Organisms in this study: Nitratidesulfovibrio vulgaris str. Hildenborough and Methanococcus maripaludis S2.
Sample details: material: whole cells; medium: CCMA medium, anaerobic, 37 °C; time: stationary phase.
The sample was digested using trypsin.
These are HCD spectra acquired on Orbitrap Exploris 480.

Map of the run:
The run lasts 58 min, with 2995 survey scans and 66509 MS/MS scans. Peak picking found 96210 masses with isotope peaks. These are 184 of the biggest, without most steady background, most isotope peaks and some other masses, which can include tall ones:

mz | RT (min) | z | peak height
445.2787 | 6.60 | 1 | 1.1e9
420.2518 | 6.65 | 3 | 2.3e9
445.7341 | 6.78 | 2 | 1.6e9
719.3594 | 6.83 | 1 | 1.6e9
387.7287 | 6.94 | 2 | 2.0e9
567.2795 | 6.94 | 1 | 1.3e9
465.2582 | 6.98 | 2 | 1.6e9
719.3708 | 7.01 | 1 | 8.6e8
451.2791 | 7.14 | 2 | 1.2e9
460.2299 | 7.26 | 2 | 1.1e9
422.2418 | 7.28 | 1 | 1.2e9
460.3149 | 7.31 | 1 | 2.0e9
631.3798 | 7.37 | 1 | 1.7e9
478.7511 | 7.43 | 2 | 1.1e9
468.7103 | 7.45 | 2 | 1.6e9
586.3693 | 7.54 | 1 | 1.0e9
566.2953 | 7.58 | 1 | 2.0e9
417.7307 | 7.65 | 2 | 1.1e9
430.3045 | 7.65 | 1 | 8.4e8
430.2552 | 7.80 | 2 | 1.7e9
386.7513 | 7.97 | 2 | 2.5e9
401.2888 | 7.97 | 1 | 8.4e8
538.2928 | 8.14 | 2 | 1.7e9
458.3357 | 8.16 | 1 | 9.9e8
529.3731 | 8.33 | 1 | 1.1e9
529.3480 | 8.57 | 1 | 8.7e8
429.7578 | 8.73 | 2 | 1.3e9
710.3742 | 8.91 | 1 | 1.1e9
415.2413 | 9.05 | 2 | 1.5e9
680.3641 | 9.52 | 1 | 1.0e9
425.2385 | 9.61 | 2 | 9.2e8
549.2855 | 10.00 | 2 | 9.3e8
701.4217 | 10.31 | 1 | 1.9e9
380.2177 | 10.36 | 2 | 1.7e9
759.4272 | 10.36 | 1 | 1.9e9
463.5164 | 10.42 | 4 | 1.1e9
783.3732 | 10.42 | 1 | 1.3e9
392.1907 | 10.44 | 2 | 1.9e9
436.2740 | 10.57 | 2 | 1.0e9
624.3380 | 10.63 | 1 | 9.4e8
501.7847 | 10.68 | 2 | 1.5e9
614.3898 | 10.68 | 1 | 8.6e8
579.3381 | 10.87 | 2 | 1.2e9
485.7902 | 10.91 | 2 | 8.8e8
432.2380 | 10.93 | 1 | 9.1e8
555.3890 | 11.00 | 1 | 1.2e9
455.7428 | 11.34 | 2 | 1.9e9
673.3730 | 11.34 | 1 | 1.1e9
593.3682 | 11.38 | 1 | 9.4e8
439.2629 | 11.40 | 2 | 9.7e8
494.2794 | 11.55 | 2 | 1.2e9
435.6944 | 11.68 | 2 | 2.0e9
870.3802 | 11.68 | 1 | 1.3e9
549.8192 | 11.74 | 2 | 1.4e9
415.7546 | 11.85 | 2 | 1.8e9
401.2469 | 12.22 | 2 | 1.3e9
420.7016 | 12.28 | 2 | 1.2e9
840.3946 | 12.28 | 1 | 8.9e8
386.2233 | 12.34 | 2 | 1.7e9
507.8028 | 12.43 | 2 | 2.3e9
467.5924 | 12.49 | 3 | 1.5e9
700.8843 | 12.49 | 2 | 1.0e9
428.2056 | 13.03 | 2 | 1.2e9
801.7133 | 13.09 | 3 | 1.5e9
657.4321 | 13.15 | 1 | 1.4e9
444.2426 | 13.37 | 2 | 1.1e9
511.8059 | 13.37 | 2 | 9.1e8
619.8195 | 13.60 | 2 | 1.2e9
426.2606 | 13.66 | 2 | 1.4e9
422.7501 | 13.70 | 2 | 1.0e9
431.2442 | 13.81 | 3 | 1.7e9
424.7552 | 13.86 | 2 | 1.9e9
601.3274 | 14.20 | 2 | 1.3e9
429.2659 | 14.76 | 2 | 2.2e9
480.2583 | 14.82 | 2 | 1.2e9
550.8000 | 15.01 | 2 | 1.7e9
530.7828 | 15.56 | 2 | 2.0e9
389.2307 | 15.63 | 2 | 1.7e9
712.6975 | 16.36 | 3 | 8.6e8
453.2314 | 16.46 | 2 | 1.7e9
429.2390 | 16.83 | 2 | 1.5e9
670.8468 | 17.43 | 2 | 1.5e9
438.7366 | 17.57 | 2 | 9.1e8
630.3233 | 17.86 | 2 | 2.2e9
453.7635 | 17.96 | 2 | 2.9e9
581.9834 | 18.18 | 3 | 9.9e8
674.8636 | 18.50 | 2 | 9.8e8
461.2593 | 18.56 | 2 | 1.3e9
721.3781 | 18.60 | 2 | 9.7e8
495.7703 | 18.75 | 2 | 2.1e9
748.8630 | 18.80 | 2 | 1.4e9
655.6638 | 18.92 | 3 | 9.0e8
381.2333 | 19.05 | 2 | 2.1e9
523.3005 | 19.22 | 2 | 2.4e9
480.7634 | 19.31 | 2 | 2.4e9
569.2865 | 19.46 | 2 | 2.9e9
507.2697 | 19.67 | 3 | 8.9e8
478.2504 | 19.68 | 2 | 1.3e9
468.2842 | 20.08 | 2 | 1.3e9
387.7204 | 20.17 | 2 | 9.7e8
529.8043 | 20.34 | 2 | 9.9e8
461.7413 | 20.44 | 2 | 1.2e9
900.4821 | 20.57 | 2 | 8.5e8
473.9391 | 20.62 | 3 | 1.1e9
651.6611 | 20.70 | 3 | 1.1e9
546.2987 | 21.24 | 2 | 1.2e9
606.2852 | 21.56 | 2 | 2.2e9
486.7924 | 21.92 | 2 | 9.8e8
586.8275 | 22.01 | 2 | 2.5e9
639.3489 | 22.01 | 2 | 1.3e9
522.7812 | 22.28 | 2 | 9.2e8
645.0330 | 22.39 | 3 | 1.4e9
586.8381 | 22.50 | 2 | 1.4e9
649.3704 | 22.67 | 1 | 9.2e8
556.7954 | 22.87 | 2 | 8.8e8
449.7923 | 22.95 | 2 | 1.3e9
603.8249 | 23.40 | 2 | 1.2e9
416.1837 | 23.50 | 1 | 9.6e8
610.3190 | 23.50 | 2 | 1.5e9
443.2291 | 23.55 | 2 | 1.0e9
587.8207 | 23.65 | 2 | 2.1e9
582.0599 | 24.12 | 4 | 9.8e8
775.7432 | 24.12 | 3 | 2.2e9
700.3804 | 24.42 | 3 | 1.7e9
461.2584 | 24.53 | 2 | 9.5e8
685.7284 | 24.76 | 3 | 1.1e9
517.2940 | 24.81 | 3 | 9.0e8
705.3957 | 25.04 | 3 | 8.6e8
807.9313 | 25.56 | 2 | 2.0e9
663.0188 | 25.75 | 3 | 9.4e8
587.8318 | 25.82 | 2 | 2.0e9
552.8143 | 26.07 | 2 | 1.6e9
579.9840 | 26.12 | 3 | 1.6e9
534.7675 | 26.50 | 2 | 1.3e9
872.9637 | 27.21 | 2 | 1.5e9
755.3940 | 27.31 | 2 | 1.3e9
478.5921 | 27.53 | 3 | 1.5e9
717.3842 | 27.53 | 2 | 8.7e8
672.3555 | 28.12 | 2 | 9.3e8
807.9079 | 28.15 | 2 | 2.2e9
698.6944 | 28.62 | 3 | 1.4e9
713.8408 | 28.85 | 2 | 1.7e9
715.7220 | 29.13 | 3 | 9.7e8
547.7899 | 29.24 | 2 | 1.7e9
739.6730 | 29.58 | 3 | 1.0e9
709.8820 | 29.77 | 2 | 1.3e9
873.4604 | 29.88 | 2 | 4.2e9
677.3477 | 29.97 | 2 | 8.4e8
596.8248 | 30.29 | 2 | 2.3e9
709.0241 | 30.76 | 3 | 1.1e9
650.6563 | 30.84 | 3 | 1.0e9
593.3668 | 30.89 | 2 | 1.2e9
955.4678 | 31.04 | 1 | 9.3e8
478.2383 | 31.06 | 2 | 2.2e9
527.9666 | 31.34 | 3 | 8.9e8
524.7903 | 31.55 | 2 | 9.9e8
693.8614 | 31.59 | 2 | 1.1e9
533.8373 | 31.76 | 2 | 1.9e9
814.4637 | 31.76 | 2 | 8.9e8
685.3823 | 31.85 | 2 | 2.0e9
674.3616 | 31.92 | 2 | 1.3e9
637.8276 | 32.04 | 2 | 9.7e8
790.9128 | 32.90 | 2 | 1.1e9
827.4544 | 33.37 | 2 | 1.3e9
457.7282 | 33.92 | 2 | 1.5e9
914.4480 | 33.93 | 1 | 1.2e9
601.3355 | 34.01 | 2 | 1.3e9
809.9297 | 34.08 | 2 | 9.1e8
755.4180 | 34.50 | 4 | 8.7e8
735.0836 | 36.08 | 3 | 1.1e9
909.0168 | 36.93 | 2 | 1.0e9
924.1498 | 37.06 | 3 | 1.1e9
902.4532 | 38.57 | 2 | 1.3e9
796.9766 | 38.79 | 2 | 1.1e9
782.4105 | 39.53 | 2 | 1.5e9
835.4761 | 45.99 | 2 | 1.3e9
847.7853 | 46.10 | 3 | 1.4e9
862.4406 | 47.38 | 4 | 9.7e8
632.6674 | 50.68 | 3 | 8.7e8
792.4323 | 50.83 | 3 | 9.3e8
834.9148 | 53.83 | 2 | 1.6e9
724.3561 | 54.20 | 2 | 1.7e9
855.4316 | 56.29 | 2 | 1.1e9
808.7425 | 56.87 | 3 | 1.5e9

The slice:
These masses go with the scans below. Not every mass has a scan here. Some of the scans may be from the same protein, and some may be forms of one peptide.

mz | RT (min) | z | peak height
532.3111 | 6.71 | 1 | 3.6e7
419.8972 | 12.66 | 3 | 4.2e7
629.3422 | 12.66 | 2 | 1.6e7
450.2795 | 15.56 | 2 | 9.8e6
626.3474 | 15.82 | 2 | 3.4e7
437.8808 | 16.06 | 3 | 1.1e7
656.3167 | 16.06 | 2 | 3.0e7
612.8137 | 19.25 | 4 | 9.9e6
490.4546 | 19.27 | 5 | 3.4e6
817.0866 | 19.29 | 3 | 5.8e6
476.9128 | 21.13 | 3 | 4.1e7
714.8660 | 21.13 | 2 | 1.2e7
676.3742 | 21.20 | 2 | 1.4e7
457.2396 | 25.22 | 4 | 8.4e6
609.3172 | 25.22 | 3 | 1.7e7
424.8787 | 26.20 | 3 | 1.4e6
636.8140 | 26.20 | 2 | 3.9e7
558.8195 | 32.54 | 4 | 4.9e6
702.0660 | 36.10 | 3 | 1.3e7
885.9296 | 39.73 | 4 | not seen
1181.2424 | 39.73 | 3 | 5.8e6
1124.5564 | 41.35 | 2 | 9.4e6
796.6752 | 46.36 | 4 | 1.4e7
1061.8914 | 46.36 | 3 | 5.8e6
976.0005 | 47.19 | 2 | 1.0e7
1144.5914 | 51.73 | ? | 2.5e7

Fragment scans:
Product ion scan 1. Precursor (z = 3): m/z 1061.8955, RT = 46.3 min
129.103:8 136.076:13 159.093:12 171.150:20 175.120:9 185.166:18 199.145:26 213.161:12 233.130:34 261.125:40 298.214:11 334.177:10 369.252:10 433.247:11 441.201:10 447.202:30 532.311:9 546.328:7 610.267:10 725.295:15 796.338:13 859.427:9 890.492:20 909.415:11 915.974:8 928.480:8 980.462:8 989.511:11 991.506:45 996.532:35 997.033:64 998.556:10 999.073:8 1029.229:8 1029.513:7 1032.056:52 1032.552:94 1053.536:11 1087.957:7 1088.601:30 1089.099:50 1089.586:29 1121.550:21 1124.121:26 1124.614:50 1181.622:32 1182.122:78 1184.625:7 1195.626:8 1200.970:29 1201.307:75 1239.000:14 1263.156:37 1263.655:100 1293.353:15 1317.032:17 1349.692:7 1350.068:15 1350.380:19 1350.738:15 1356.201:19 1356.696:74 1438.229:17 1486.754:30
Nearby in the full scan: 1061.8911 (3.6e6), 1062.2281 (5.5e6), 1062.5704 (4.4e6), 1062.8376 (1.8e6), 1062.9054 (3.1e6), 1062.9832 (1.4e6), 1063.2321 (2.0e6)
Best match: VLPYWYDAIAPDLMAGRDVLVAAHGNSLR
Certainty: 0.90
Ion assignments: 136.076 Y immonium, 159.093 W immonium, 175.120 y_1, 185.166 a_2, 213.161 b_2, 447.202 int PYW, 610.267 int PYWY, 725.295 int PYWYD, 796.338 int PYWYDA, 890.492 y_17++, 996.532 y_19++, 997.033 y_19++ isotope, 1032.056 y_20++, 1032.552 y_20++ isotope, 1088.601 y_21++, 1089.099 y_21++ isotope, 1124.121 y_22++, 1124.614 y_22++ isotope, 1181.622 y_23++, 1182.122 y_23++ isotope, 1263.156 y_24++, 1263.655 y_24++ isotope, 1356.201 y_25++

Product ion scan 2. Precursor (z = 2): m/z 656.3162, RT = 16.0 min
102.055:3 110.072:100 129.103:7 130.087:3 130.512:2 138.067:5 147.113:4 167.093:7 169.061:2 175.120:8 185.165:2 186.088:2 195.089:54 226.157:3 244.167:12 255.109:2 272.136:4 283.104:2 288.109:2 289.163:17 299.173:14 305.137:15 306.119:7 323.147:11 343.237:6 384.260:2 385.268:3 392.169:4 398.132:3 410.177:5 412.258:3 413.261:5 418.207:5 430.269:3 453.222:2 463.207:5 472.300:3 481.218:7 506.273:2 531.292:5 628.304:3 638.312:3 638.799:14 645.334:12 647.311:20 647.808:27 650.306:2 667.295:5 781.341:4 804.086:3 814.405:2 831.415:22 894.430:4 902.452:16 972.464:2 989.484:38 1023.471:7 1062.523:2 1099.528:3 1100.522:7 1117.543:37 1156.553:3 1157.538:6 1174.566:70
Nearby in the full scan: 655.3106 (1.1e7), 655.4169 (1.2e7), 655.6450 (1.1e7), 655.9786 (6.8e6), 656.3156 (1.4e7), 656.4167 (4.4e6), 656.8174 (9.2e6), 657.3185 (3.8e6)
Best match: HGQSAWNLENR
Certainty: 0.99
Ion assignments: 102.055 E immonium, 110.072 H immonium, 167.093 a_2, 175.120 y_1, 186.088 int GQ, 195.089 b_2, 272.136 y_2-NH3, 289.163 y_2, 305.137 b_3-H2O, 306.119 b_3-NH3, 323.147 b_3, 392.169 b_4-H2O, 410.177 b_4, 418.207 y_3, 453.222 a_5, 463.207 b_5-H2O, 481.218 b_5, 531.292 y_4, 628.304 y_5-NH3, 645.334 y_5, 647.311 precursor-H2O++, 647.808 precursor-NH3++, 667.295 b_6, 781.341 b_7, 831.415 y_6, 894.430 b_8, 902.452 y_7, 972.464 y_8-NH3, 989.484 y_8, 1023.471 b_9, 1099.528 y_9-H2O, 1100.522 y_9-NH3, 1117.543 y_9, 1156.553 y_10-H2O, 1157.538 y_10-NH3, 1174.566 y_10

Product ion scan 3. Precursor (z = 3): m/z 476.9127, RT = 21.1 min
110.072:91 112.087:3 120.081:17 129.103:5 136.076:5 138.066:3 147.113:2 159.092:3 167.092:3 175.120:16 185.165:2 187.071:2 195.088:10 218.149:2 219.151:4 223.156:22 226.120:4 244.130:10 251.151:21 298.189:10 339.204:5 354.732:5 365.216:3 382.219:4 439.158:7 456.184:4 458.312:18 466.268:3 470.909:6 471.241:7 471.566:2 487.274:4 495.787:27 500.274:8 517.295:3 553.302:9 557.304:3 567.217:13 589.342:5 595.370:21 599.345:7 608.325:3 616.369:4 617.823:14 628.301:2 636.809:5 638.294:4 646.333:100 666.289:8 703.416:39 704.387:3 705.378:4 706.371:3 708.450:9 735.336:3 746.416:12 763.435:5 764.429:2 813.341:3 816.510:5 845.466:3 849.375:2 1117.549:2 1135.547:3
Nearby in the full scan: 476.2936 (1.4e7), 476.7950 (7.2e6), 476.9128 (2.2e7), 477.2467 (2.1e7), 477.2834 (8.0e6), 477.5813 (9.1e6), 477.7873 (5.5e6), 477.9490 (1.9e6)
Best match: HGEDQVFVWRR
Certainty: 0.99
Ion assignments: 110.072 H immonium, 112.087 R-NH3 immonium, 120.081 F immonium, 159.092 W immonium, 167.092 a_2, 175.120 y_1, 187.071 int GE, 195.088 b_2, 382.219 y_5++, 439.158 b_4, 470.909 precursor-H2O+++, 471.241 precursor-NH3+++, 487.274 y_7-NH3++, 495.787 y_7++, 500.274 y_3-NH3, 517.295 y_3, 553.302 y_8++, 567.217 b_5, 599.345 y_4-NH3, 616.369 y_4, 617.823 y_9++, 638.294 a_6, 646.333 y_10++, 666.289 b_6, 746.416 y_5-NH3, 763.435 y_5
Probably co-isolated: SGVLHGLLR (2+, m/z 476.29): 244.130 b_3, 458.312 y_4, 595.370 y_5, 708.450 y_6

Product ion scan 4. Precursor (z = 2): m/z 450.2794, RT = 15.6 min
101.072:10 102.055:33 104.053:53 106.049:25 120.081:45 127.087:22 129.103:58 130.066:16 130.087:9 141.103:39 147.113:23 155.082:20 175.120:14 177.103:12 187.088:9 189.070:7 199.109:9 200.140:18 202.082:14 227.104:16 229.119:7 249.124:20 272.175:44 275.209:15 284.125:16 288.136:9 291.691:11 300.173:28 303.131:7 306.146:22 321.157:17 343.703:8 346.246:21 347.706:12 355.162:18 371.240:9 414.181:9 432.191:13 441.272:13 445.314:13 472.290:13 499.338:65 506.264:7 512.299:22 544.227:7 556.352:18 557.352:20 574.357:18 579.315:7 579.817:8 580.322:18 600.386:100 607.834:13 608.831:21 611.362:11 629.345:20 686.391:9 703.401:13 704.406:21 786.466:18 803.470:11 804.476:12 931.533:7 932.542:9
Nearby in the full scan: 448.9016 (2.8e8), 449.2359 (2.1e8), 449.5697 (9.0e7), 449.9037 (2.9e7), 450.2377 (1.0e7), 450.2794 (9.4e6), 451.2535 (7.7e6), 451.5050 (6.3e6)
Best match: LWTPVRK
Certainty: 0.95
Ion assignments: 129.103 y_1-H2O, 130.087 y_1-NH3, 147.113 y_1, 272.175 a_2, 291.691 y_5-H2O++, 300.173 b_2, 441.272 precursor-H2O++, 499.338 y_4, 600.386 y_5, 786.466 y_6
Probably co-isolated: MGPEQVEEVAKK (3+, m/z 448.90): 189.070 b_2, 275.209 y_2, 346.246 y_3, 445.314 y_4, 574.357 y_5, 703.401 y_6

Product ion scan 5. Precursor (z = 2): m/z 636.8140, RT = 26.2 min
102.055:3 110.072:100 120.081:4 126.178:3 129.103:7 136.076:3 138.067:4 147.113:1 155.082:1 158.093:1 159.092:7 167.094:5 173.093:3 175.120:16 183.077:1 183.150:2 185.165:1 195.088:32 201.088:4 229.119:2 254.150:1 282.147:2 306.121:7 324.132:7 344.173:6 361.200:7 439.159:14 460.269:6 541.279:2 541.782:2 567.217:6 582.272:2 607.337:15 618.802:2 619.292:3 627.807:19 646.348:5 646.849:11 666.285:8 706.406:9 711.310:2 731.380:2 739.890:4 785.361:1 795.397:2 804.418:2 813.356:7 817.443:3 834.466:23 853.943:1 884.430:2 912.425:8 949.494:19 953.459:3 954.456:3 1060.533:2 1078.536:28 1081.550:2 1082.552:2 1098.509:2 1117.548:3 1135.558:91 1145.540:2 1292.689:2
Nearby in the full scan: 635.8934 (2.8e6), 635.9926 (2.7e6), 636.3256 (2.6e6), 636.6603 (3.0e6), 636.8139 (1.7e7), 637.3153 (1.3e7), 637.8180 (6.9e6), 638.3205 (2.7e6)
Compared with scan 3, this peptide measures about 156.10 Da lighter. The peaks in common include that scan's b_2, b_4, b_5, b_6 and y_1. Moved by the same mass: scan 3's y_3 to 361.200 (y_2 here), y_4 to 460.269 (y_3 here), y_5 to 607.337 (y_4 here).
Best match: HGEDQVFVWR
Certainty: 0.99
Ion assignments: 102.055 E immonium, 110.072 H immonium, 120.081 F immonium, 158.093 y_1-NH3, 159.092 W immonium, 167.094 a_2, 175.120 y_1, 195.088 b_2, 306.121 b_3-H2O, 324.132 b_3, 344.173 y_2-NH3, 361.200 y_2, 439.159 b_4, 460.269 y_3, 567.217 b_5, 607.337 y_4, 627.807 precursor-H2O++, 666.285 b_6, 706.406 y_5, 785.361 a_7, 813.356 b_7, 817.443 y_6-NH3, 834.466 y_6, 884.430 a_8, 912.425 b_8, 949.494 y_7, 1060.533 y_8-H2O, 1078.536 y_8, 1098.509 b_9, 1117.548 y_9-H2O, 1135.558 y_9

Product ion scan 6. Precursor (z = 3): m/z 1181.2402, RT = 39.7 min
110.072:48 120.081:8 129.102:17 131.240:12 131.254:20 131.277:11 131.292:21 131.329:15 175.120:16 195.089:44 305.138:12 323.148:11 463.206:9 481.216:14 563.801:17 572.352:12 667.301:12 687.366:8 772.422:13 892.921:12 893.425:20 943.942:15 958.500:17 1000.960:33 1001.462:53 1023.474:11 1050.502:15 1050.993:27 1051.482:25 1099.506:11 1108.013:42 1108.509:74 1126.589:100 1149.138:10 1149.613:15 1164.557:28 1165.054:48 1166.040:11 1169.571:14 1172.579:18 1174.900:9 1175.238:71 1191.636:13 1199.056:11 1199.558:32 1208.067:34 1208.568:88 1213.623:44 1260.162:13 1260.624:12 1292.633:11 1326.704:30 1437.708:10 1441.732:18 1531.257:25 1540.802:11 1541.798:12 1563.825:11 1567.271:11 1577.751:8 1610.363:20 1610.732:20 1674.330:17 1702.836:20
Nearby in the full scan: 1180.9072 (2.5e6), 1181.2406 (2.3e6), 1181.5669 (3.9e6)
Best match: HGQSAWNLENRFTGWTDVDLSPAGEAEALAAAR at M+1
Certainty: 0.90
Lower-ranked matches: HGQSAWNLEN(deam)RFTGWTDVDLSPAGEAEALAAAR - 0.10
The 1 Da shift has two readings: isotope or deamidation.
Ion assignments for the leading candidate: 110.072 H immonium, 120.081 F immonium, 175.120 y_1, 195.089 b_2, 305.138 b_3-H2O, 323.148 b_3, 463.206 b_5-H2O, 481.216 b_5, 563.801 y_12++, 572.352 y_6, 667.301 b_6, 772.422 y_8, 892.921 b_15++, 893.425 b_15++ isotope, 958.500 y_10, 1000.960 b_17++, 1001.462 b_17++ isotope, 1023.474 b_9, 1050.502 b_18++, 1099.506 b_19-NH3++, 1108.013 b_19++, 1108.509 b_19++ isotope, 1126.589 y_12, 1164.557 b_20++, 1165.054 b_20++ isotope, 1174.900 precursor-H2O+++, 1175.238 precursor-NH3+++, 1199.056 b_21-H2O++, 1199.558 b_21-NH3++, 1208.067 b_21++, 1208.568 b_21++ isotope, 1213.623 y_13, 1326.704 y_14, 1437.708 y_27++, 1441.732 y_15, 1540.802 y_16, 1541.798 y_16 isotope

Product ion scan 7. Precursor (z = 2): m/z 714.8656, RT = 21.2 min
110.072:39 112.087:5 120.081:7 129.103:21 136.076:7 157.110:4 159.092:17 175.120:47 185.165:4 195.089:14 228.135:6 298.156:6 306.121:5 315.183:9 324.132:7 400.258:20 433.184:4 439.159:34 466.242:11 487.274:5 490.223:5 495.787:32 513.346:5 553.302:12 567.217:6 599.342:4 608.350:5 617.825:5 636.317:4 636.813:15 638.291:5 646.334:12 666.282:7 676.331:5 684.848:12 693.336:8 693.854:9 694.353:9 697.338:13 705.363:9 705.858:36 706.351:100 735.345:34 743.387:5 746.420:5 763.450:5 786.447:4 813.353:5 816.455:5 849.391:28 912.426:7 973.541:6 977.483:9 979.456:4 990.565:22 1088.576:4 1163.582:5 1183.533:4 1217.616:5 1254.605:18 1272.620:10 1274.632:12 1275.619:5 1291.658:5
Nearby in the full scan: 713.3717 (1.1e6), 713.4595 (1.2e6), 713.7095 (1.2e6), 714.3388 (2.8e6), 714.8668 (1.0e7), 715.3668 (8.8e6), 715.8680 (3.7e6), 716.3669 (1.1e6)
Same neutral mass as scan 3, at another charge and at about the same time. Shared peaks include that scan's b_4, b_5, b_6, y_1, y_7++, y_8++, y_9++ and y_10++.
Best match: HGEDQVFVWRR
Certainty: 0.99
Ion assignments: 110.072 H immonium, 112.087 R-NH3 immonium, 120.081 F immonium, 157.110 y_1-H2O, 159.092 W immonium, 175.120 y_1, 195.089 b_2, 228.135 int QV, 306.121 b_3-H2O, 324.132 b_3, 439.159 b_4, 487.274 y_7-NH3++, 495.787 y_7++, 553.302 y_8++, 567.217 b_5, 599.342 y_4-NH3, 617.825 y_9++, 638.291 a_6, 646.334 y_10++, 666.282 b_6, 705.858 precursor-H2O++, 706.351 precursor-NH3++, 813.353 b_7, 912.426 b_8, 973.541 y_7-NH3, 990.565 y_7, 1088.576 y_8-NH3, 1217.616 y_9-NH3, 1254.605 b_10, 1274.632 y_10-NH3, 1291.658 y_10

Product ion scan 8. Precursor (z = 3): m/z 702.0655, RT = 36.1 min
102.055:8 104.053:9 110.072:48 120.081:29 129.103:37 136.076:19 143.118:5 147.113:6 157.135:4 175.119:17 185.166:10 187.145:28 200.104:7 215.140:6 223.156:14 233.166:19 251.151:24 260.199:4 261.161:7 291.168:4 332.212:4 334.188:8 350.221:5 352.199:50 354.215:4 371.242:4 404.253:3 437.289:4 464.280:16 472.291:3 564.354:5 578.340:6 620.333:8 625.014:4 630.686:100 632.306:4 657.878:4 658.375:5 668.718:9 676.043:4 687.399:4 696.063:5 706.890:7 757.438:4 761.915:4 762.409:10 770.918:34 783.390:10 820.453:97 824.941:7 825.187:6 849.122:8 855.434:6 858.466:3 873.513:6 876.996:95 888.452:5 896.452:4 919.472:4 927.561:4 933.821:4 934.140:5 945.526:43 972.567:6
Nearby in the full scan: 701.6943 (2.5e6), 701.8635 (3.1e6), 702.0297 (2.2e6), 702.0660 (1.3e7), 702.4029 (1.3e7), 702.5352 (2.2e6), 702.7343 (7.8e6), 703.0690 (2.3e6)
Best match: TLHLVQQELDRLWTPVR
Certainty: 0.99
Ion assignments: 102.055 E immonium, 110.072 H immonium, 175.119 y_1, 187.145 a_2, 215.140 b_2, 223.156 int LH-CO, 251.151 int LH, 334.188 b_3-H2O, 350.221 int HLV, 352.199 b_3, 354.215 y_3-NH3, 371.242 y_3, 464.280 y_7++, 472.291 y_4, 564.354 b_5, 578.340 y_9++, 630.686 y_15+++, 658.375 y_5, 696.063 precursor-H2O+++, 706.890 y_11++, 761.915 y_12-H2O++, 762.409 y_12-NH3++, 770.918 y_12++, 820.453 y_13++, 858.466 b_14-H2O++, 876.996 y_14++, 927.561 y_7, 945.526 y_15++

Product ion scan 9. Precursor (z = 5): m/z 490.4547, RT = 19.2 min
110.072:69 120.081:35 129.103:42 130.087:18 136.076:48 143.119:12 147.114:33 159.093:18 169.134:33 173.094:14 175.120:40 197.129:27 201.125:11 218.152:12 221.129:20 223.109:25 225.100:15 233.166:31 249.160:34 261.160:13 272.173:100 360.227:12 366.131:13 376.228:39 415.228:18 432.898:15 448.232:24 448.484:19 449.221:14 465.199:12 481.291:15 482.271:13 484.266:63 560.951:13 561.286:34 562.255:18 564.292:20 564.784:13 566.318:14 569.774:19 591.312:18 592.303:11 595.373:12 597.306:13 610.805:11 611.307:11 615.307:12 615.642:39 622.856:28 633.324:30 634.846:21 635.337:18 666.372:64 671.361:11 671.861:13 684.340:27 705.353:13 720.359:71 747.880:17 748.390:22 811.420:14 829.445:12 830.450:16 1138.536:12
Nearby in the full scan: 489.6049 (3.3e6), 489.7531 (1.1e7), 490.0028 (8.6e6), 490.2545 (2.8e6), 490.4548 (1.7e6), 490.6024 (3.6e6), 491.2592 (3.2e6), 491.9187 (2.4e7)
Best match: SYDVPPPVIAPDDPKHPVHDPR
Certainty: 0.90
Ion assignments: 110.072 H immonium, 136.076 Y immonium, 175.120 y_1, 223.109 a_2, 272.173 y_2, 366.131 b_3, 465.199 b_4, 484.266 y_8-H2O++, 562.255 b_5, 705.353 y_12++

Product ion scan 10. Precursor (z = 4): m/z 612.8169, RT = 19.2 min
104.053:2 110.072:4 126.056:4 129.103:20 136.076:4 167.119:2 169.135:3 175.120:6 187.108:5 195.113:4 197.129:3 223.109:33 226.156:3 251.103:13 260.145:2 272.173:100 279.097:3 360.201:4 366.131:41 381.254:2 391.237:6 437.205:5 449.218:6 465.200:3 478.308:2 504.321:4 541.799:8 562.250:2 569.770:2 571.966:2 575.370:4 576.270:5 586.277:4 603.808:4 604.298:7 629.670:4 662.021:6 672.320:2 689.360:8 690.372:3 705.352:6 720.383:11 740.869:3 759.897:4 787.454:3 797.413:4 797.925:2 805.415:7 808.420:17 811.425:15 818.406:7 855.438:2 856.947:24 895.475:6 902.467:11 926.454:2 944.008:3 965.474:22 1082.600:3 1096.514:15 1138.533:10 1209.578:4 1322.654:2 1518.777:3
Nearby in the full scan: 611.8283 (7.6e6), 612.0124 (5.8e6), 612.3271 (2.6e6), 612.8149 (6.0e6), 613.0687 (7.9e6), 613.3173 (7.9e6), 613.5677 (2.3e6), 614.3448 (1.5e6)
The same neutral mass as scan 9, in a different charge state and at about the same time. Shared peaks include that scan's b_3, b_4, b_5, y_1, y_2 and y_12++.
Best match: SYDVPPPVIAPDDPKHPVHDPR
Certainty: 0.99
Ion assignments: 110.072 H immonium, 136.076 Y immonium, 167.119 int PP-CO, 169.135 int VP-CO, 175.120 y_1, 195.113 int PP, 197.129 int VP, 223.109 a_2, 226.156 int PK, 251.103 b_2, 272.173 y_2, 279.097 int YD, 366.131 b_3, 381.254 int PVIA, 391.237 int VPPP, 437.205 a_4, 449.218 int PVHD, 465.200 b_4, 504.321 int PPPVI, 541.799 y_9++, 562.250 b_5, 629.670 y_17+++, 662.021 y_18+++, 705.352 y_12++, 720.383 y_6, 740.869 y_13++, 797.413 y_14++, 895.475 y_16++, 944.008 y_17++, 1082.600 y_9

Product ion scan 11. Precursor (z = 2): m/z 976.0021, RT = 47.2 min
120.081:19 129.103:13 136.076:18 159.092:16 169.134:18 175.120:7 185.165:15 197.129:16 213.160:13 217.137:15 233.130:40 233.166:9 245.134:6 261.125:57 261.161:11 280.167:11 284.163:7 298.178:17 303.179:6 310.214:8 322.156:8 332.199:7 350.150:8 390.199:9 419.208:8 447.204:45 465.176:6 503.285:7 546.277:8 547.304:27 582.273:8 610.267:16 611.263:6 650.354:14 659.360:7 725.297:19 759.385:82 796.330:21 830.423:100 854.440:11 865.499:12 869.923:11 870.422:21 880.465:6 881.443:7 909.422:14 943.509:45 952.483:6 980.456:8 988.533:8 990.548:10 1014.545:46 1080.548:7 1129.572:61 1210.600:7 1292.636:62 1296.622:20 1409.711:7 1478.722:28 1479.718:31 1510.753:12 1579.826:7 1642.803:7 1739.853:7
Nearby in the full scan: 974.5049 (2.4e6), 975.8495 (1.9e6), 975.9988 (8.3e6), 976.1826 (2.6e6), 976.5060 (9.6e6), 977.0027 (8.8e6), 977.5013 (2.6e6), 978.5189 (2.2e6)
Best match: VLPYWYDAIAPDLMAGR
Certainty: 0.99
Ion assignments: 136.076 Y immonium, 159.092 W immonium, 175.120 y_1, 185.165 a_2, 213.160 b_2, 217.137 int LM-CO, 233.130 int PY-CO, 245.134 int LM, 261.125 int PY, 303.179 y_3, 310.214 b_3, 322.156 int YW-CO, 350.150 int YW, 447.204 int PYW, 465.176 int WYD, 547.304 y_5, 610.267 int PYWY, 659.360 b_5, 725.297 int PYWYD, 759.385 y_7, 796.330 int PYWYDA, 830.423 y_8, 869.923 y_15++, 870.422 y_15++ isotope, 943.509 y_9, 1014.545 y_10, 1129.572 y_11, 1292.636 y_12, 1478.722 y_13, 1479.718 y_13 isotope

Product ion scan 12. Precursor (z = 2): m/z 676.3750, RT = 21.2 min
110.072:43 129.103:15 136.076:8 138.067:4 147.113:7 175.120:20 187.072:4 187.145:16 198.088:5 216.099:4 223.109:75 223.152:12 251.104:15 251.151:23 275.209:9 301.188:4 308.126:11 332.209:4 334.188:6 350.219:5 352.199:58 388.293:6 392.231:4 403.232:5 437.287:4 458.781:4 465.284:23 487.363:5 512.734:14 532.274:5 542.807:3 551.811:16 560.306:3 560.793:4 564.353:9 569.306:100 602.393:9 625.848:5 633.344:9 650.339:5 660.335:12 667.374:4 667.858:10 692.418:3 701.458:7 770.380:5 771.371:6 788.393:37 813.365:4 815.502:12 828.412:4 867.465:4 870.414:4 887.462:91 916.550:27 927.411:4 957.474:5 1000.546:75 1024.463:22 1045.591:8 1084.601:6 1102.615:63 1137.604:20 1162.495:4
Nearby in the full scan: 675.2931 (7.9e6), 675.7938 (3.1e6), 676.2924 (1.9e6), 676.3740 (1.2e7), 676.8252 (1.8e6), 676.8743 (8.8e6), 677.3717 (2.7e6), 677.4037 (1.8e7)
Against scan 8, the neutral mass is about 752.44 Da lighter. The peaks in common include that scan's b_3, b_5 and y_1. Shifted by that mass, divided by the ion's charge: scan 8's y_15++ to 569.306 (y_9++ here).
Best match: TLHLVQQELDR
Certainty: 0.99
Ion assignments: 110.072 H immonium, 175.120 y_1, 187.145 a_2, 251.151 int LH, 334.188 b_3-H2O, 350.219 int HLV, 352.199 b_3, 403.232 y_3, 437.287 a_4, 465.284 b_4, 532.274 y_4, 560.306 y_9-H2O++, 560.793 y_9-NH3++, 564.353 b_5, 569.306 y_9++, 625.848 y_10++, 660.335 y_5, 667.374 precursor-H2O++, 667.858 precursor-NH3++, 692.418 b_6, 770.380 y_6-H2O, 771.371 y_6-NH3, 788.393 y_6, 887.462 y_7, 1000.546 y_8, 1137.604 y_9

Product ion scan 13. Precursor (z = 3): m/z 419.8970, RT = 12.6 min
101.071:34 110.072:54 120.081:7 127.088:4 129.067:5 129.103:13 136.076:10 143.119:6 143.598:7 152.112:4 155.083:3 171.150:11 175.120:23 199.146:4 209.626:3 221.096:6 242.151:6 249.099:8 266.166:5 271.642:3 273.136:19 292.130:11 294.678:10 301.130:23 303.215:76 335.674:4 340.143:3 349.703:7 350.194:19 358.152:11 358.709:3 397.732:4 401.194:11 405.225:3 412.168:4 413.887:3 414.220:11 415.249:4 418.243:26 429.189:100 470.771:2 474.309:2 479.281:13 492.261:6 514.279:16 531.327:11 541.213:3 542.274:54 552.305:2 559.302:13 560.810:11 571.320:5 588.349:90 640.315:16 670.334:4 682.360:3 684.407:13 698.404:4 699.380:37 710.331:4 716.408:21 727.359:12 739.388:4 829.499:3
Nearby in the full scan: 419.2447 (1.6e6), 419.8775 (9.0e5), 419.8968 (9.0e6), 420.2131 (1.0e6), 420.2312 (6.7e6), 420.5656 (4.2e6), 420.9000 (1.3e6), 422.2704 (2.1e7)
Best match: HYGALQGLDKR
Certainty: 0.99
Ion assignments: 101.071 Q immonium, 110.072 H immonium, 129.067 int GA, 136.076 Y immonium, 143.598 y_2-NH3++, 152.112 y_2++, 175.120 y_1, 209.626 y_3++, 242.151 int LQ, 266.166 y_4++, 271.642 b_5++, 273.136 a_2, 292.130 int YGA, 294.678 y_5++, 301.130 b_2, 303.215 y_2, 335.674 b_6++, 340.143 b_3-H2O, 349.703 y_6-H2O++, 350.194 y_6-NH3++, 358.152 b_3, 358.709 y_6++, 401.194 a_4, 414.220 precursor-NH3+++, 415.249 y_7++, 418.243 y_3, 429.189 b_4, 470.771 y_9-NH3++, 479.281 y_9++, 514.279 a_5, 531.327 y_4, 542.274 b_5, 560.810 y_10++, 571.320 y_5-NH3, 588.349 y_5, 670.334 b_6, 698.404 y_6-H2O, 699.380 y_6-NH3, 710.331 b_7-NH3, 716.408 y_6, 727.359 b_7, 829.499 y_7

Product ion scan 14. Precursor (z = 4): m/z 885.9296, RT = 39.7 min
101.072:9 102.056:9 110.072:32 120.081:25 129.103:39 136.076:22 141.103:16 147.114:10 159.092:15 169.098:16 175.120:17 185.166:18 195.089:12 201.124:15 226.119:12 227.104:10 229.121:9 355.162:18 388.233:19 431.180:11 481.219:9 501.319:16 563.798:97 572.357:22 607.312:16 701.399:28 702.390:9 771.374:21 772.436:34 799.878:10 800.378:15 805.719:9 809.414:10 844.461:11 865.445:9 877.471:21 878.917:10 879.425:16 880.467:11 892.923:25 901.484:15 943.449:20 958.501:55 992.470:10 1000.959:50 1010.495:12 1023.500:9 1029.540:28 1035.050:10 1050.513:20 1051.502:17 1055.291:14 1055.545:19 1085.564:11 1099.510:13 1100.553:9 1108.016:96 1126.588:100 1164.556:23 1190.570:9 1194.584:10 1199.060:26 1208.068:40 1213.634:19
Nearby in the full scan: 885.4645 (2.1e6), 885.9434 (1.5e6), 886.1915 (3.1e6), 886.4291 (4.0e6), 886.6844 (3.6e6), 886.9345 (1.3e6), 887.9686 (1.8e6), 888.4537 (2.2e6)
Relative to scan 2, the neutral mass is about 2229.07 Da heavier. Shared peaks include scan 2's b_2, b_5 and y_1.
Best match: HGQSAWNLENRFTGWTDVDLSPAGEAEALAAAR
Certainty: 0.99
Ion assignments: 101.072 Q immonium, 102.056 E immonium, 110.072 H immonium, 120.081 F immonium, 141.103 int PA-CO, 159.092 W immonium, 169.098 int PA, 175.120 y_1, 195.089 b_2, 201.124 int LS, 226.119 int PAG, 229.121 int DL, 355.162 int PAGE, 388.233 y_4, 431.180 int TDVD, 481.219 b_5, 501.319 y_5, 563.798 y_12++, 572.357 y_6, 607.312 y_13++, 701.399 y_7, 771.374 b_13++, 772.436 y_8, 799.878 b_14++, 800.378 b_14++ isotope, 805.719 b_21+++, 892.923 b_15++, 901.484 y_9, 943.449 b_16++, 958.501 y_10, 1000.959 b_17++, 1029.540 y_11, 1099.510 b_19-NH3++, 1108.016 b_19++, 1126.588 y_12, 1164.556 b_20++, 1199.060 b_21-H2O++, 1208.068 b_21++, 1213.634 y_13

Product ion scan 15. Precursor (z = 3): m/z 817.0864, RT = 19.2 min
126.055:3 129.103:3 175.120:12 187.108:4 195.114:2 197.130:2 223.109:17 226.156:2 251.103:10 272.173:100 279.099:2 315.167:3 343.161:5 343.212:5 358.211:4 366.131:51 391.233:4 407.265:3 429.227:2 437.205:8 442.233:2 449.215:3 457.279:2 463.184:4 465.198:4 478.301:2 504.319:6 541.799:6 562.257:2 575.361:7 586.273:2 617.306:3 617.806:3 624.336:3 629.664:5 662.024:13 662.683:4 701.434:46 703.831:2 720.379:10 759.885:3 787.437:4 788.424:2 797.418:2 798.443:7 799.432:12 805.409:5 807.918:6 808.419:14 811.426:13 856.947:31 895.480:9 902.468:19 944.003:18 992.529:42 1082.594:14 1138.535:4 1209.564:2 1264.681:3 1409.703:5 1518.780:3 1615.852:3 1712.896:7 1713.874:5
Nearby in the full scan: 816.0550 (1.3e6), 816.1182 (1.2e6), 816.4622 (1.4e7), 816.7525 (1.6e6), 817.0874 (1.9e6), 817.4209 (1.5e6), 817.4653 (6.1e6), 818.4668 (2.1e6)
Best match: SYDVPPPVIAPDDPKHPVHDPR at M+1
Certainty: 0.99
Ion assignments: 175.120 y_1, 195.114 int PP, 197.130 int VP, 223.109 a_2, 226.156 int PK, 251.103 b_2, 272.173 y_2, 279.099 int YD, 366.131 b_3, 391.233 int VPPP, 407.265 int PPVI, 429.227 y_7++, 437.205 a_4, 449.215 int PVHD, 465.198 b_4, 478.301 int PPVIA, 504.319 int PPPVI, 541.799 y_9++, 562.257 b_5, 575.361 int PPPVIA, 720.379 y_6, 797.418 y_14++, 895.480 y_16++, 944.003 y_17++, 992.529 y_18++, 1082.594 y_9, 1409.703 y_12

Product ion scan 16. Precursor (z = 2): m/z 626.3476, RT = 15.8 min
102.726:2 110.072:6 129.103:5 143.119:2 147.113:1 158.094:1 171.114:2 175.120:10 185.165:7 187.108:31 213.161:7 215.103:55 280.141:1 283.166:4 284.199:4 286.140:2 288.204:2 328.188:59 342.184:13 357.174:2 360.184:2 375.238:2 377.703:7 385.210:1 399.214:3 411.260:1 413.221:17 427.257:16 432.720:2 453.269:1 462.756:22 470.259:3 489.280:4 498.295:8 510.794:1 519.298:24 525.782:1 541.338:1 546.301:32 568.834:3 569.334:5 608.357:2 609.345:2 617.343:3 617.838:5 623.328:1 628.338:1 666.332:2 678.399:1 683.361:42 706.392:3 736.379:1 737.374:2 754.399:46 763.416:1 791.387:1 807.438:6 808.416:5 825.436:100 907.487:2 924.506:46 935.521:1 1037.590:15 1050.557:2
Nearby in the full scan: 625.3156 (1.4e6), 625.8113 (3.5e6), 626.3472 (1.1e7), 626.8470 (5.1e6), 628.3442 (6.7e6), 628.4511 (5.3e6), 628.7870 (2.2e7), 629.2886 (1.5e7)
Best match: DVLVAAHGNSLR
Certainty: 0.99
Ion assignments: 110.072 H immonium, 143.119 int VA-CO, 158.094 y_1-NH3, 171.114 int VA, 175.120 y_1, 185.165 int VL-CO, 187.108 a_2, 213.161 int VL, 215.103 b_2, 280.141 int AAH, 284.199 int LVA, 288.204 y_2, 328.188 b_3, 342.184 y_6++, 375.238 y_3, 377.703 y_7++, 413.221 y_8++, 427.257 b_4, 462.756 y_9++, 489.280 y_4, 498.295 b_5, 519.298 y_10++, 541.338 a_6, 546.301 y_5, 568.834 y_11++, 569.334 b_6, 617.343 precursor-H2O++, 617.838 precursor-NH3++, 666.332 y_6-NH3, 678.399 a_7, 683.361 y_6, 706.392 b_7, 737.374 y_7-NH3, 754.399 y_7, 763.416 b_8, 808.416 y_8-NH3, 825.436 y_8, 907.487 y_9-NH3, 924.506 y_9, 1037.590 y_10

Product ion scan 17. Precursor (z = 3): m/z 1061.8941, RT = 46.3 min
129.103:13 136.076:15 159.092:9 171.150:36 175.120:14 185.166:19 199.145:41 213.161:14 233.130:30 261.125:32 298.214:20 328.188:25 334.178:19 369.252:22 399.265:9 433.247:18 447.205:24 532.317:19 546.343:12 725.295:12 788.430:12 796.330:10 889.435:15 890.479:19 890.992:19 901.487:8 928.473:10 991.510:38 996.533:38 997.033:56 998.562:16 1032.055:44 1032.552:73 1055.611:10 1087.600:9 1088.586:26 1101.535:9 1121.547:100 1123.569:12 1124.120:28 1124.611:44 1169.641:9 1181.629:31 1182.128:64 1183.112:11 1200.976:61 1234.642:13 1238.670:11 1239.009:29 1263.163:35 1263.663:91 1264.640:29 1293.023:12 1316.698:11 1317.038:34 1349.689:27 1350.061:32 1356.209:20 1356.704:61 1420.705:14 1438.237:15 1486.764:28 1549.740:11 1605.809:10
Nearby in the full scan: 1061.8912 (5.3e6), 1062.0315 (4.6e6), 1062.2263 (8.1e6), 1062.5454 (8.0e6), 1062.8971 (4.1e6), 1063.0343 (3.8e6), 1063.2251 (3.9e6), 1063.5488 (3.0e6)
Same precursor as scan 1 and at about the same time. Recurring here: scan 1's y_17++, y_19++, y_20++, y_21++, y_22++, y_23++, y_24++ and y_25++.
Best match: VLPYWYDAIAPDLMAGRDVLVAAHGNSLR
Certainty: 0.90
Ion assignments: 136.076 Y immonium, 159.092 W immonium, 175.120 y_1, 185.166 a_2, 213.161 b_2, 328.188 int DVL, 447.205 int PYW, 725.295 int PYWYD, 796.330 int PYWYDA, 890.479 y_17++, 996.533 y_19++, 997.033 y_19++ isotope, 1032.055 y_20++, 1032.552 y_20++ isotope, 1088.586 y_21++, 1124.120 y_22++, 1181.629 y_23++, 1182.128 y_23++ isotope, 1234.642 y_12-NH3, 1263.163 y_24++, 1263.663 y_24++ isotope, 1356.209 y_25++, 1356.704 y_25++ isotope

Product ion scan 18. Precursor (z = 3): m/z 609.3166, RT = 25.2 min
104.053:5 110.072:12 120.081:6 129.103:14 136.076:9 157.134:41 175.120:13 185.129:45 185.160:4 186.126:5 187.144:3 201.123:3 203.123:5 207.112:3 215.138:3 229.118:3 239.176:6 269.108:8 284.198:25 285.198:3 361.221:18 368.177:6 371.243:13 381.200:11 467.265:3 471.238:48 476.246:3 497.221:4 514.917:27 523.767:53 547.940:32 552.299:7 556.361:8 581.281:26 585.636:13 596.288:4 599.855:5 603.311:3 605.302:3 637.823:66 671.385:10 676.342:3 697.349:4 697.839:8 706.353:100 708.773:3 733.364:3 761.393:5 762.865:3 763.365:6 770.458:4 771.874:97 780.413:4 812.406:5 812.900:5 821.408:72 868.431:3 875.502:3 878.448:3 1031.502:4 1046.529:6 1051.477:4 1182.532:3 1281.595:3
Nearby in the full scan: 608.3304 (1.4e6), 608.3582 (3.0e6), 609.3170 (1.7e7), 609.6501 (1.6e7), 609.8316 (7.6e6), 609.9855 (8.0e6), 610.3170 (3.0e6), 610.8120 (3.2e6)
Best match: ALVMHLDGLDREDVSR
Certainty: 0.99
Ion assignments: 104.053 M immonium, 110.072 H immonium, 157.134 a_2, 175.120 y_1, 185.129 b_2, 201.123 int LD-CO, 229.118 int LD, 269.108 int MH, 284.198 b_3, 361.221 y_3, 368.177 int VMH, 381.200 y_6++, 476.246 y_4, 497.221 int MHLD, 514.917 y_13+++, 523.767 y_9++, 547.940 y_14+++, 552.299 b_5, 581.281 y_10++, 585.636 y_15+++, 603.311 precursor-H2O+++, 637.823 y_11++, 697.349 y_12-H2O++, 697.839 y_12-NH3++, 706.353 y_12++, 733.364 b_13++, 761.393 y_6, 762.865 y_13-H2O++, 763.365 y_13-NH3++, 771.874 y_13++, 780.413 b_7, 812.406 y_14-H2O++, 812.900 y_14-NH3++, 821.408 y_14++, 1046.529 y_9

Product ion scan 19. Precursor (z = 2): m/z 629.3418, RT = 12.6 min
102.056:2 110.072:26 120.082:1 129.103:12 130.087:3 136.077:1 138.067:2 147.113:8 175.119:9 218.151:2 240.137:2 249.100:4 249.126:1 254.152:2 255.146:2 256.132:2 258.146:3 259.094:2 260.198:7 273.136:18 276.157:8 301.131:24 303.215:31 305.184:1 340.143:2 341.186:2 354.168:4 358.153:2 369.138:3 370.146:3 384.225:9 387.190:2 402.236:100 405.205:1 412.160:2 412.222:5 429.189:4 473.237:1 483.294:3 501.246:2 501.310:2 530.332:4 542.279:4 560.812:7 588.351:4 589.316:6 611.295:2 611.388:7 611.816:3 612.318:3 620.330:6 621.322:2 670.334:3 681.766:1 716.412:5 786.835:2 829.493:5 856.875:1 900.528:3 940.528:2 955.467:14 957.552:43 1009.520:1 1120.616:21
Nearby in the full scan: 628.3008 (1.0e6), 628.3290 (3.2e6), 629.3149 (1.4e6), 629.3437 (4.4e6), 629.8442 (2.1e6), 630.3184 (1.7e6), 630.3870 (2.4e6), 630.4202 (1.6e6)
The same neutral mass as scan 13, at another charge and at about the same time. The peaks in common include that scan's b_5, b_6, y_1, y_2, y_5, y_6, y_7 and y_10++.
Best match: HYGALQGLDKR
Certainty: 0.99
Ion assignments: 110.072 H immonium, 136.077 Y immonium, 175.119 y_1, 273.136 a_2, 301.131 b_2, 303.215 y_2, 340.143 b_3-H2O, 358.153 b_3, 429.189 b_4, 542.279 b_5, 560.812 y_10++, 588.351 y_5, 620.330 precursor-H2O++, 670.334 b_6, 716.412 y_6, 829.493 y_7, 900.528 y_8, 940.528 y_9-NH3, 955.467 b_9, 957.552 y_9, 1120.616 y_10

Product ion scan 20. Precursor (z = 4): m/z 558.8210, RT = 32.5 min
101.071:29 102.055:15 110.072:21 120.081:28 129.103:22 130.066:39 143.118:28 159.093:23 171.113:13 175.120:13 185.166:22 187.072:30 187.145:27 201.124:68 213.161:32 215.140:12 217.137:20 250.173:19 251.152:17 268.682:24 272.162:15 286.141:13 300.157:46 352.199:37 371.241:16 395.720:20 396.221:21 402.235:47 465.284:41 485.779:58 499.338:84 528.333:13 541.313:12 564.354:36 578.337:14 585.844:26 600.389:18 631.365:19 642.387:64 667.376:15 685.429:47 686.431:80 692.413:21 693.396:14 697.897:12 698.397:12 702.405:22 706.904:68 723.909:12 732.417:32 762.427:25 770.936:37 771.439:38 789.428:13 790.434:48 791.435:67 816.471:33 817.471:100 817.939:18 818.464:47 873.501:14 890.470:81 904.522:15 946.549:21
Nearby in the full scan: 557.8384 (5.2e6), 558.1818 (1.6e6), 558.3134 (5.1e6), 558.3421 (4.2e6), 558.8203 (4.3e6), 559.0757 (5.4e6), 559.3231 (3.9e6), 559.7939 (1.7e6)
Compared with scan 8, the neutral mass is about 128.08 Da heavier. Recurring here: scan 8's b_2, b_3 and b_5. Shifted by that mass, divided by the ion's charge: that scan's y_7++ to 528.333 (y_8++ here), y_9++ to 642.387 (y_10++ here), y_11++ to 770.936 (y_12++ here).
Best match: TLHLVQQELDRLWTPVRK
Certainty: 0.90
Ion assignments: 101.071 Q immonium, 102.055 E immonium, 110.072 H immonium, 129.103 y_1-H2O, 159.093 W immonium, 187.145 a_2, 215.140 b_2, 250.173 y_4++, 352.199 b_3, 465.284 b_4, 499.338 y_4, 528.333 y_8++, 564.354 b_5, 585.844 y_9++, 600.389 y_5, 642.387 y_10++, 667.376 b_11++, 692.413 b_6, 697.897 y_11-H2O++, 698.397 y_11-NH3++, 706.904 y_11++, 723.909 b_12++, 762.427 y_12-NH3++, 770.936 y_12++, 771.439 y_12++ isotope

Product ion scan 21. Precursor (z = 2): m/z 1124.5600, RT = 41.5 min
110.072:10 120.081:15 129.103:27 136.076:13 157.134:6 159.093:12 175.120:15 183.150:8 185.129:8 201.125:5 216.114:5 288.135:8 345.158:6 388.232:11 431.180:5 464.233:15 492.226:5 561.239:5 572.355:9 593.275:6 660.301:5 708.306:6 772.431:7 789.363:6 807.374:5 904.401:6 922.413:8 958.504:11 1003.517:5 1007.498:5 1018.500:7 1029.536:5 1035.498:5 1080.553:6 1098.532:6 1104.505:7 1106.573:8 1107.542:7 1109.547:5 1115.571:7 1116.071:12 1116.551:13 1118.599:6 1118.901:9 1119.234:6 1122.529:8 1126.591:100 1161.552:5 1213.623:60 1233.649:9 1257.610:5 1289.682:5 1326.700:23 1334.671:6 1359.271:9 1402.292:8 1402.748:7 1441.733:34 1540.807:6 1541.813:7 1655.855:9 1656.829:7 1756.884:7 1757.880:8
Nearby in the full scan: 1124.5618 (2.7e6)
Compared with scan 14, the neutral mass is about 1292.58 Da lighter. Shared peaks include scan 14's y_1, y_4, y_6, y_8, y_10, y_11, y_12 and y_13.
Best match: FTGWTDVDLSPAGEAEALAAAR
Certainty: 0.99
Ion assignments: 120.081 F immonium, 157.134 int AL-CO, 159.093 W immonium, 175.120 y_1, 185.129 int AL, 201.125 int LS, 288.135 b_3-H2O, 345.158 int TGW, 388.232 y_4, 431.180 int TDVD, 464.233 a_4, 492.226 b_4, 572.355 y_6, 593.275 b_5, 708.306 b_6, 772.431 y_8, 789.363 b_7-H2O, 807.374 b_7, 904.401 b_8-H2O, 922.413 b_8, 958.504 y_10, 1029.536 y_11, 1035.498 b_9, 1104.505 b_10-H2O, 1122.529 b_10, 1126.591 y_12, 1213.623 y_13, 1326.700 y_14, 1441.733 y_15, 1540.807 y_16, 1541.813 y_16 isotope, 1655.855 y_17, 1756.884 y_18, 1757.880 y_18 isotope

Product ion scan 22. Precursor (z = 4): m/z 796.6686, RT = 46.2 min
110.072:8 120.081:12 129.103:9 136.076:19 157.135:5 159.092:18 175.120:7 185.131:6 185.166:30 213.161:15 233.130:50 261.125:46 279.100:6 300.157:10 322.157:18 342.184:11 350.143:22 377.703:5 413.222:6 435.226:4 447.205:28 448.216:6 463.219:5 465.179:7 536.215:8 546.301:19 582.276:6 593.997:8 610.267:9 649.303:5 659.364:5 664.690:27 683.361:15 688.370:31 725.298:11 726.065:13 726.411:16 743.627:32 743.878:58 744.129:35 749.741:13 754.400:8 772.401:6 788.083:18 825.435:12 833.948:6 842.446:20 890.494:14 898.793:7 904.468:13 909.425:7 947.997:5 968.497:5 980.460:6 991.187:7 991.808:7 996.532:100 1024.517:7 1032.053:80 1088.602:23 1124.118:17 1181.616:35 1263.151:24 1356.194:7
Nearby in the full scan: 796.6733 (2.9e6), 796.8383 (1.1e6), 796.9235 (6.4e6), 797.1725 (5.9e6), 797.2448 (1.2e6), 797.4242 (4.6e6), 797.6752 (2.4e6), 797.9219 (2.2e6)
The same neutral mass as scan 17, at another charge and at about the same time. The peaks in common include that scan's y_17++, y_19++, y_20++, y_21++, y_22++, y_23++, y_24++ and y_25++.
Best match: VLPYWYDAIAPDLMAGRDVLVAAHGNSLR
Certainty: 0.99
Ion assignments: 110.072 H immonium, 136.076 Y immonium, 157.135 int AI-CO, 159.092 W immonium, 175.120 y_1, 185.131 int AI, 185.166 a_2, 213.161 b_2, 233.130 int PY-CO, 261.125 int PY, 279.100 int YD, 300.157 int DAI, 342.184 y_6++, 377.703 y_7++, 413.222 y_8++, 447.205 int PYW, 463.219 int YDAI, 465.179 int WYD, 536.215 int WYDA, 546.301 y_5, 593.997 y_17+++, 610.267 int PYWY, 659.364 b_5, 664.690 y_19+++, 683.361 y_6, 688.370 y_20+++, 725.298 int PYWYD, 726.065 y_21+++, 743.627 y_27++++, 743.878 y_27++++ isotope, 744.129 y_27++++ 2nd isotope, 749.741 y_22+++, 754.400 y_7, 788.083 y_23+++, 825.435 y_8, 833.948 y_16++, 842.446 y_24+++, 890.494 y_17++, 904.468 y_25+++, 947.997 y_18++, 991.187 y_27+++, 996.532 y_19++, 1024.517 b_18++, 1032.053 y_20++, 1088.602 y_21++, 1124.118 y_22++, 1181.616 y_23++, 1263.151 y_24++, 1356.194 y_25++

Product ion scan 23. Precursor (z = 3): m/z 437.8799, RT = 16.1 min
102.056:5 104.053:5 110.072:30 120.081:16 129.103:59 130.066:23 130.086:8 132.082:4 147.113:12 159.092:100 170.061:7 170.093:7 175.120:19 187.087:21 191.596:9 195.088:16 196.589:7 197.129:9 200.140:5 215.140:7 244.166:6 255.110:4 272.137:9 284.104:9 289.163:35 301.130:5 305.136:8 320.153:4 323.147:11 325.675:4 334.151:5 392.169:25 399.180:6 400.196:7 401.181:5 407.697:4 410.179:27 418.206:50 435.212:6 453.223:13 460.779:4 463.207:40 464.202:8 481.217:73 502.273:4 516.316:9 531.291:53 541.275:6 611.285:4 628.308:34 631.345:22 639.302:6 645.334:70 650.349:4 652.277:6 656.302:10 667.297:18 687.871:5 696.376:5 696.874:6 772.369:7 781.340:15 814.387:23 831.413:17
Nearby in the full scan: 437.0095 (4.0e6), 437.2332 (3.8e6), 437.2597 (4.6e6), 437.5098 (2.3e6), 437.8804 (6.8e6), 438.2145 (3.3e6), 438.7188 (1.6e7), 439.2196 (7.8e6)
Same neutral mass as scan 2, in a different charge state and at about the same time. The peaks in common include scan 2's b_6, b_7, y_1, y_2, y_3, y_4, y_5 and y_6.
Best match: HGQSAWNLENR
Certainty: 0.99
Ion assignments: 102.056 E immonium, 110.072 H immonium, 159.092 W immonium, 175.120 y_1, 195.088 b_2, 196.589 b_4-H2O++, 272.137 y_2-NH3, 289.163 y_2, 301.130 int WN, 305.136 b_3-H2O, 323.147 b_3, 334.151 b_6++, 392.169 b_4-H2O, 400.196 y_3-H2O, 401.181 y_3-NH3, 407.697 y_6-NH3++, 410.179 b_4, 418.206 y_3, 453.223 a_5, 463.207 b_5-H2O, 481.217 b_5, 531.291 y_4, 628.308 y_5-NH3, 639.302 a_6, 645.334 y_5, 667.297 b_6, 781.340 b_7, 814.387 y_6-NH3, 831.413 y_6

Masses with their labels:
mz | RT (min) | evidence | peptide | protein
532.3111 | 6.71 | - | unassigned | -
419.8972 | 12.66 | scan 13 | HYGALQGLDKR | gpmA
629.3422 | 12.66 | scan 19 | HYGALQGLDKR | gpmA
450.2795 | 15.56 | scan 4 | LWTPVRK | gpmA
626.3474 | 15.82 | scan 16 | DVLVAAHGNSLR | gpmA
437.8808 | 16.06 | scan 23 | HGQSAWNLENR | gpmA
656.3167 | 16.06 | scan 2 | HGQSAWNLENR | gpmA
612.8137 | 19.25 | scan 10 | SYDVPPPVIAPDDPKHPVHDPR | gpmA
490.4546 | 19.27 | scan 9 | SYDVPPPVIAPDDPKHPVHDPR | gpmA
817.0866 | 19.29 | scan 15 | SYDVPPPVIAPDDPKHPVHDPR at M+1 | gpmA
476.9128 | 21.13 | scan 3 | HGEDQVFVWRR | gpmA
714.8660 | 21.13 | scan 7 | HGEDQVFVWRR | gpmA
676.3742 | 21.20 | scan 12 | TLHLVQQELDR | gpmA
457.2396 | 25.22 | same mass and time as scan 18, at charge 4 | ALVMHLDGLDREDVSR | gpmA
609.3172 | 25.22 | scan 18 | ALVMHLDGLDREDVSR | gpmA
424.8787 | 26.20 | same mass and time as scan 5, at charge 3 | HGEDQVFVWR | gpmA
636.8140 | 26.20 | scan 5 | HGEDQVFVWR | gpmA
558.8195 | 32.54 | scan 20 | TLHLVQQELDRLWTPVRK | gpmA
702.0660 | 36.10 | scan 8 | TLHLVQQELDRLWTPVR | gpmA
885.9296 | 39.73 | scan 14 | HGQSAWNLENRFTGWTDVDLSPAGEAEALAAAR | gpmA
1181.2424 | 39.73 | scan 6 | HGQSAWNLENRFTGWTDVDLSPAGEAEALAAAR at M+1 | gpmA
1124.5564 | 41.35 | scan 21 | FTGWTDVDLSPAGEAEALAAAR | gpmA
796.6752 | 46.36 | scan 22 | VLPYWYDAIAPDLMAGRDVLVAAHGNSLR | gpmA
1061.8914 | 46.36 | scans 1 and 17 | VLPYWYDAIAPDLMAGRDVLVAAHGNSLR | gpmA
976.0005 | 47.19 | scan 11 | VLPYWYDAIAPDLMAGR | gpmA
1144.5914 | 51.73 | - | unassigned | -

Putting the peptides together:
- Scans 1, 2, 3, 4, 5, 6, 7, 8, 9, 10, 11, 12, 13, 14, 15, 16, 17, 18, 19, 20, 21, 22 and 23: 15 peptides of 2,3-bisphosphoglycerate-dependent phosphoglycerate mutase (gpmA, Q727C0, Nitratidesulfovibrio vulgaris). These scans cover residues 9-41, 64-81, 89-99, 105-137 and 159-203 of its 250 residues.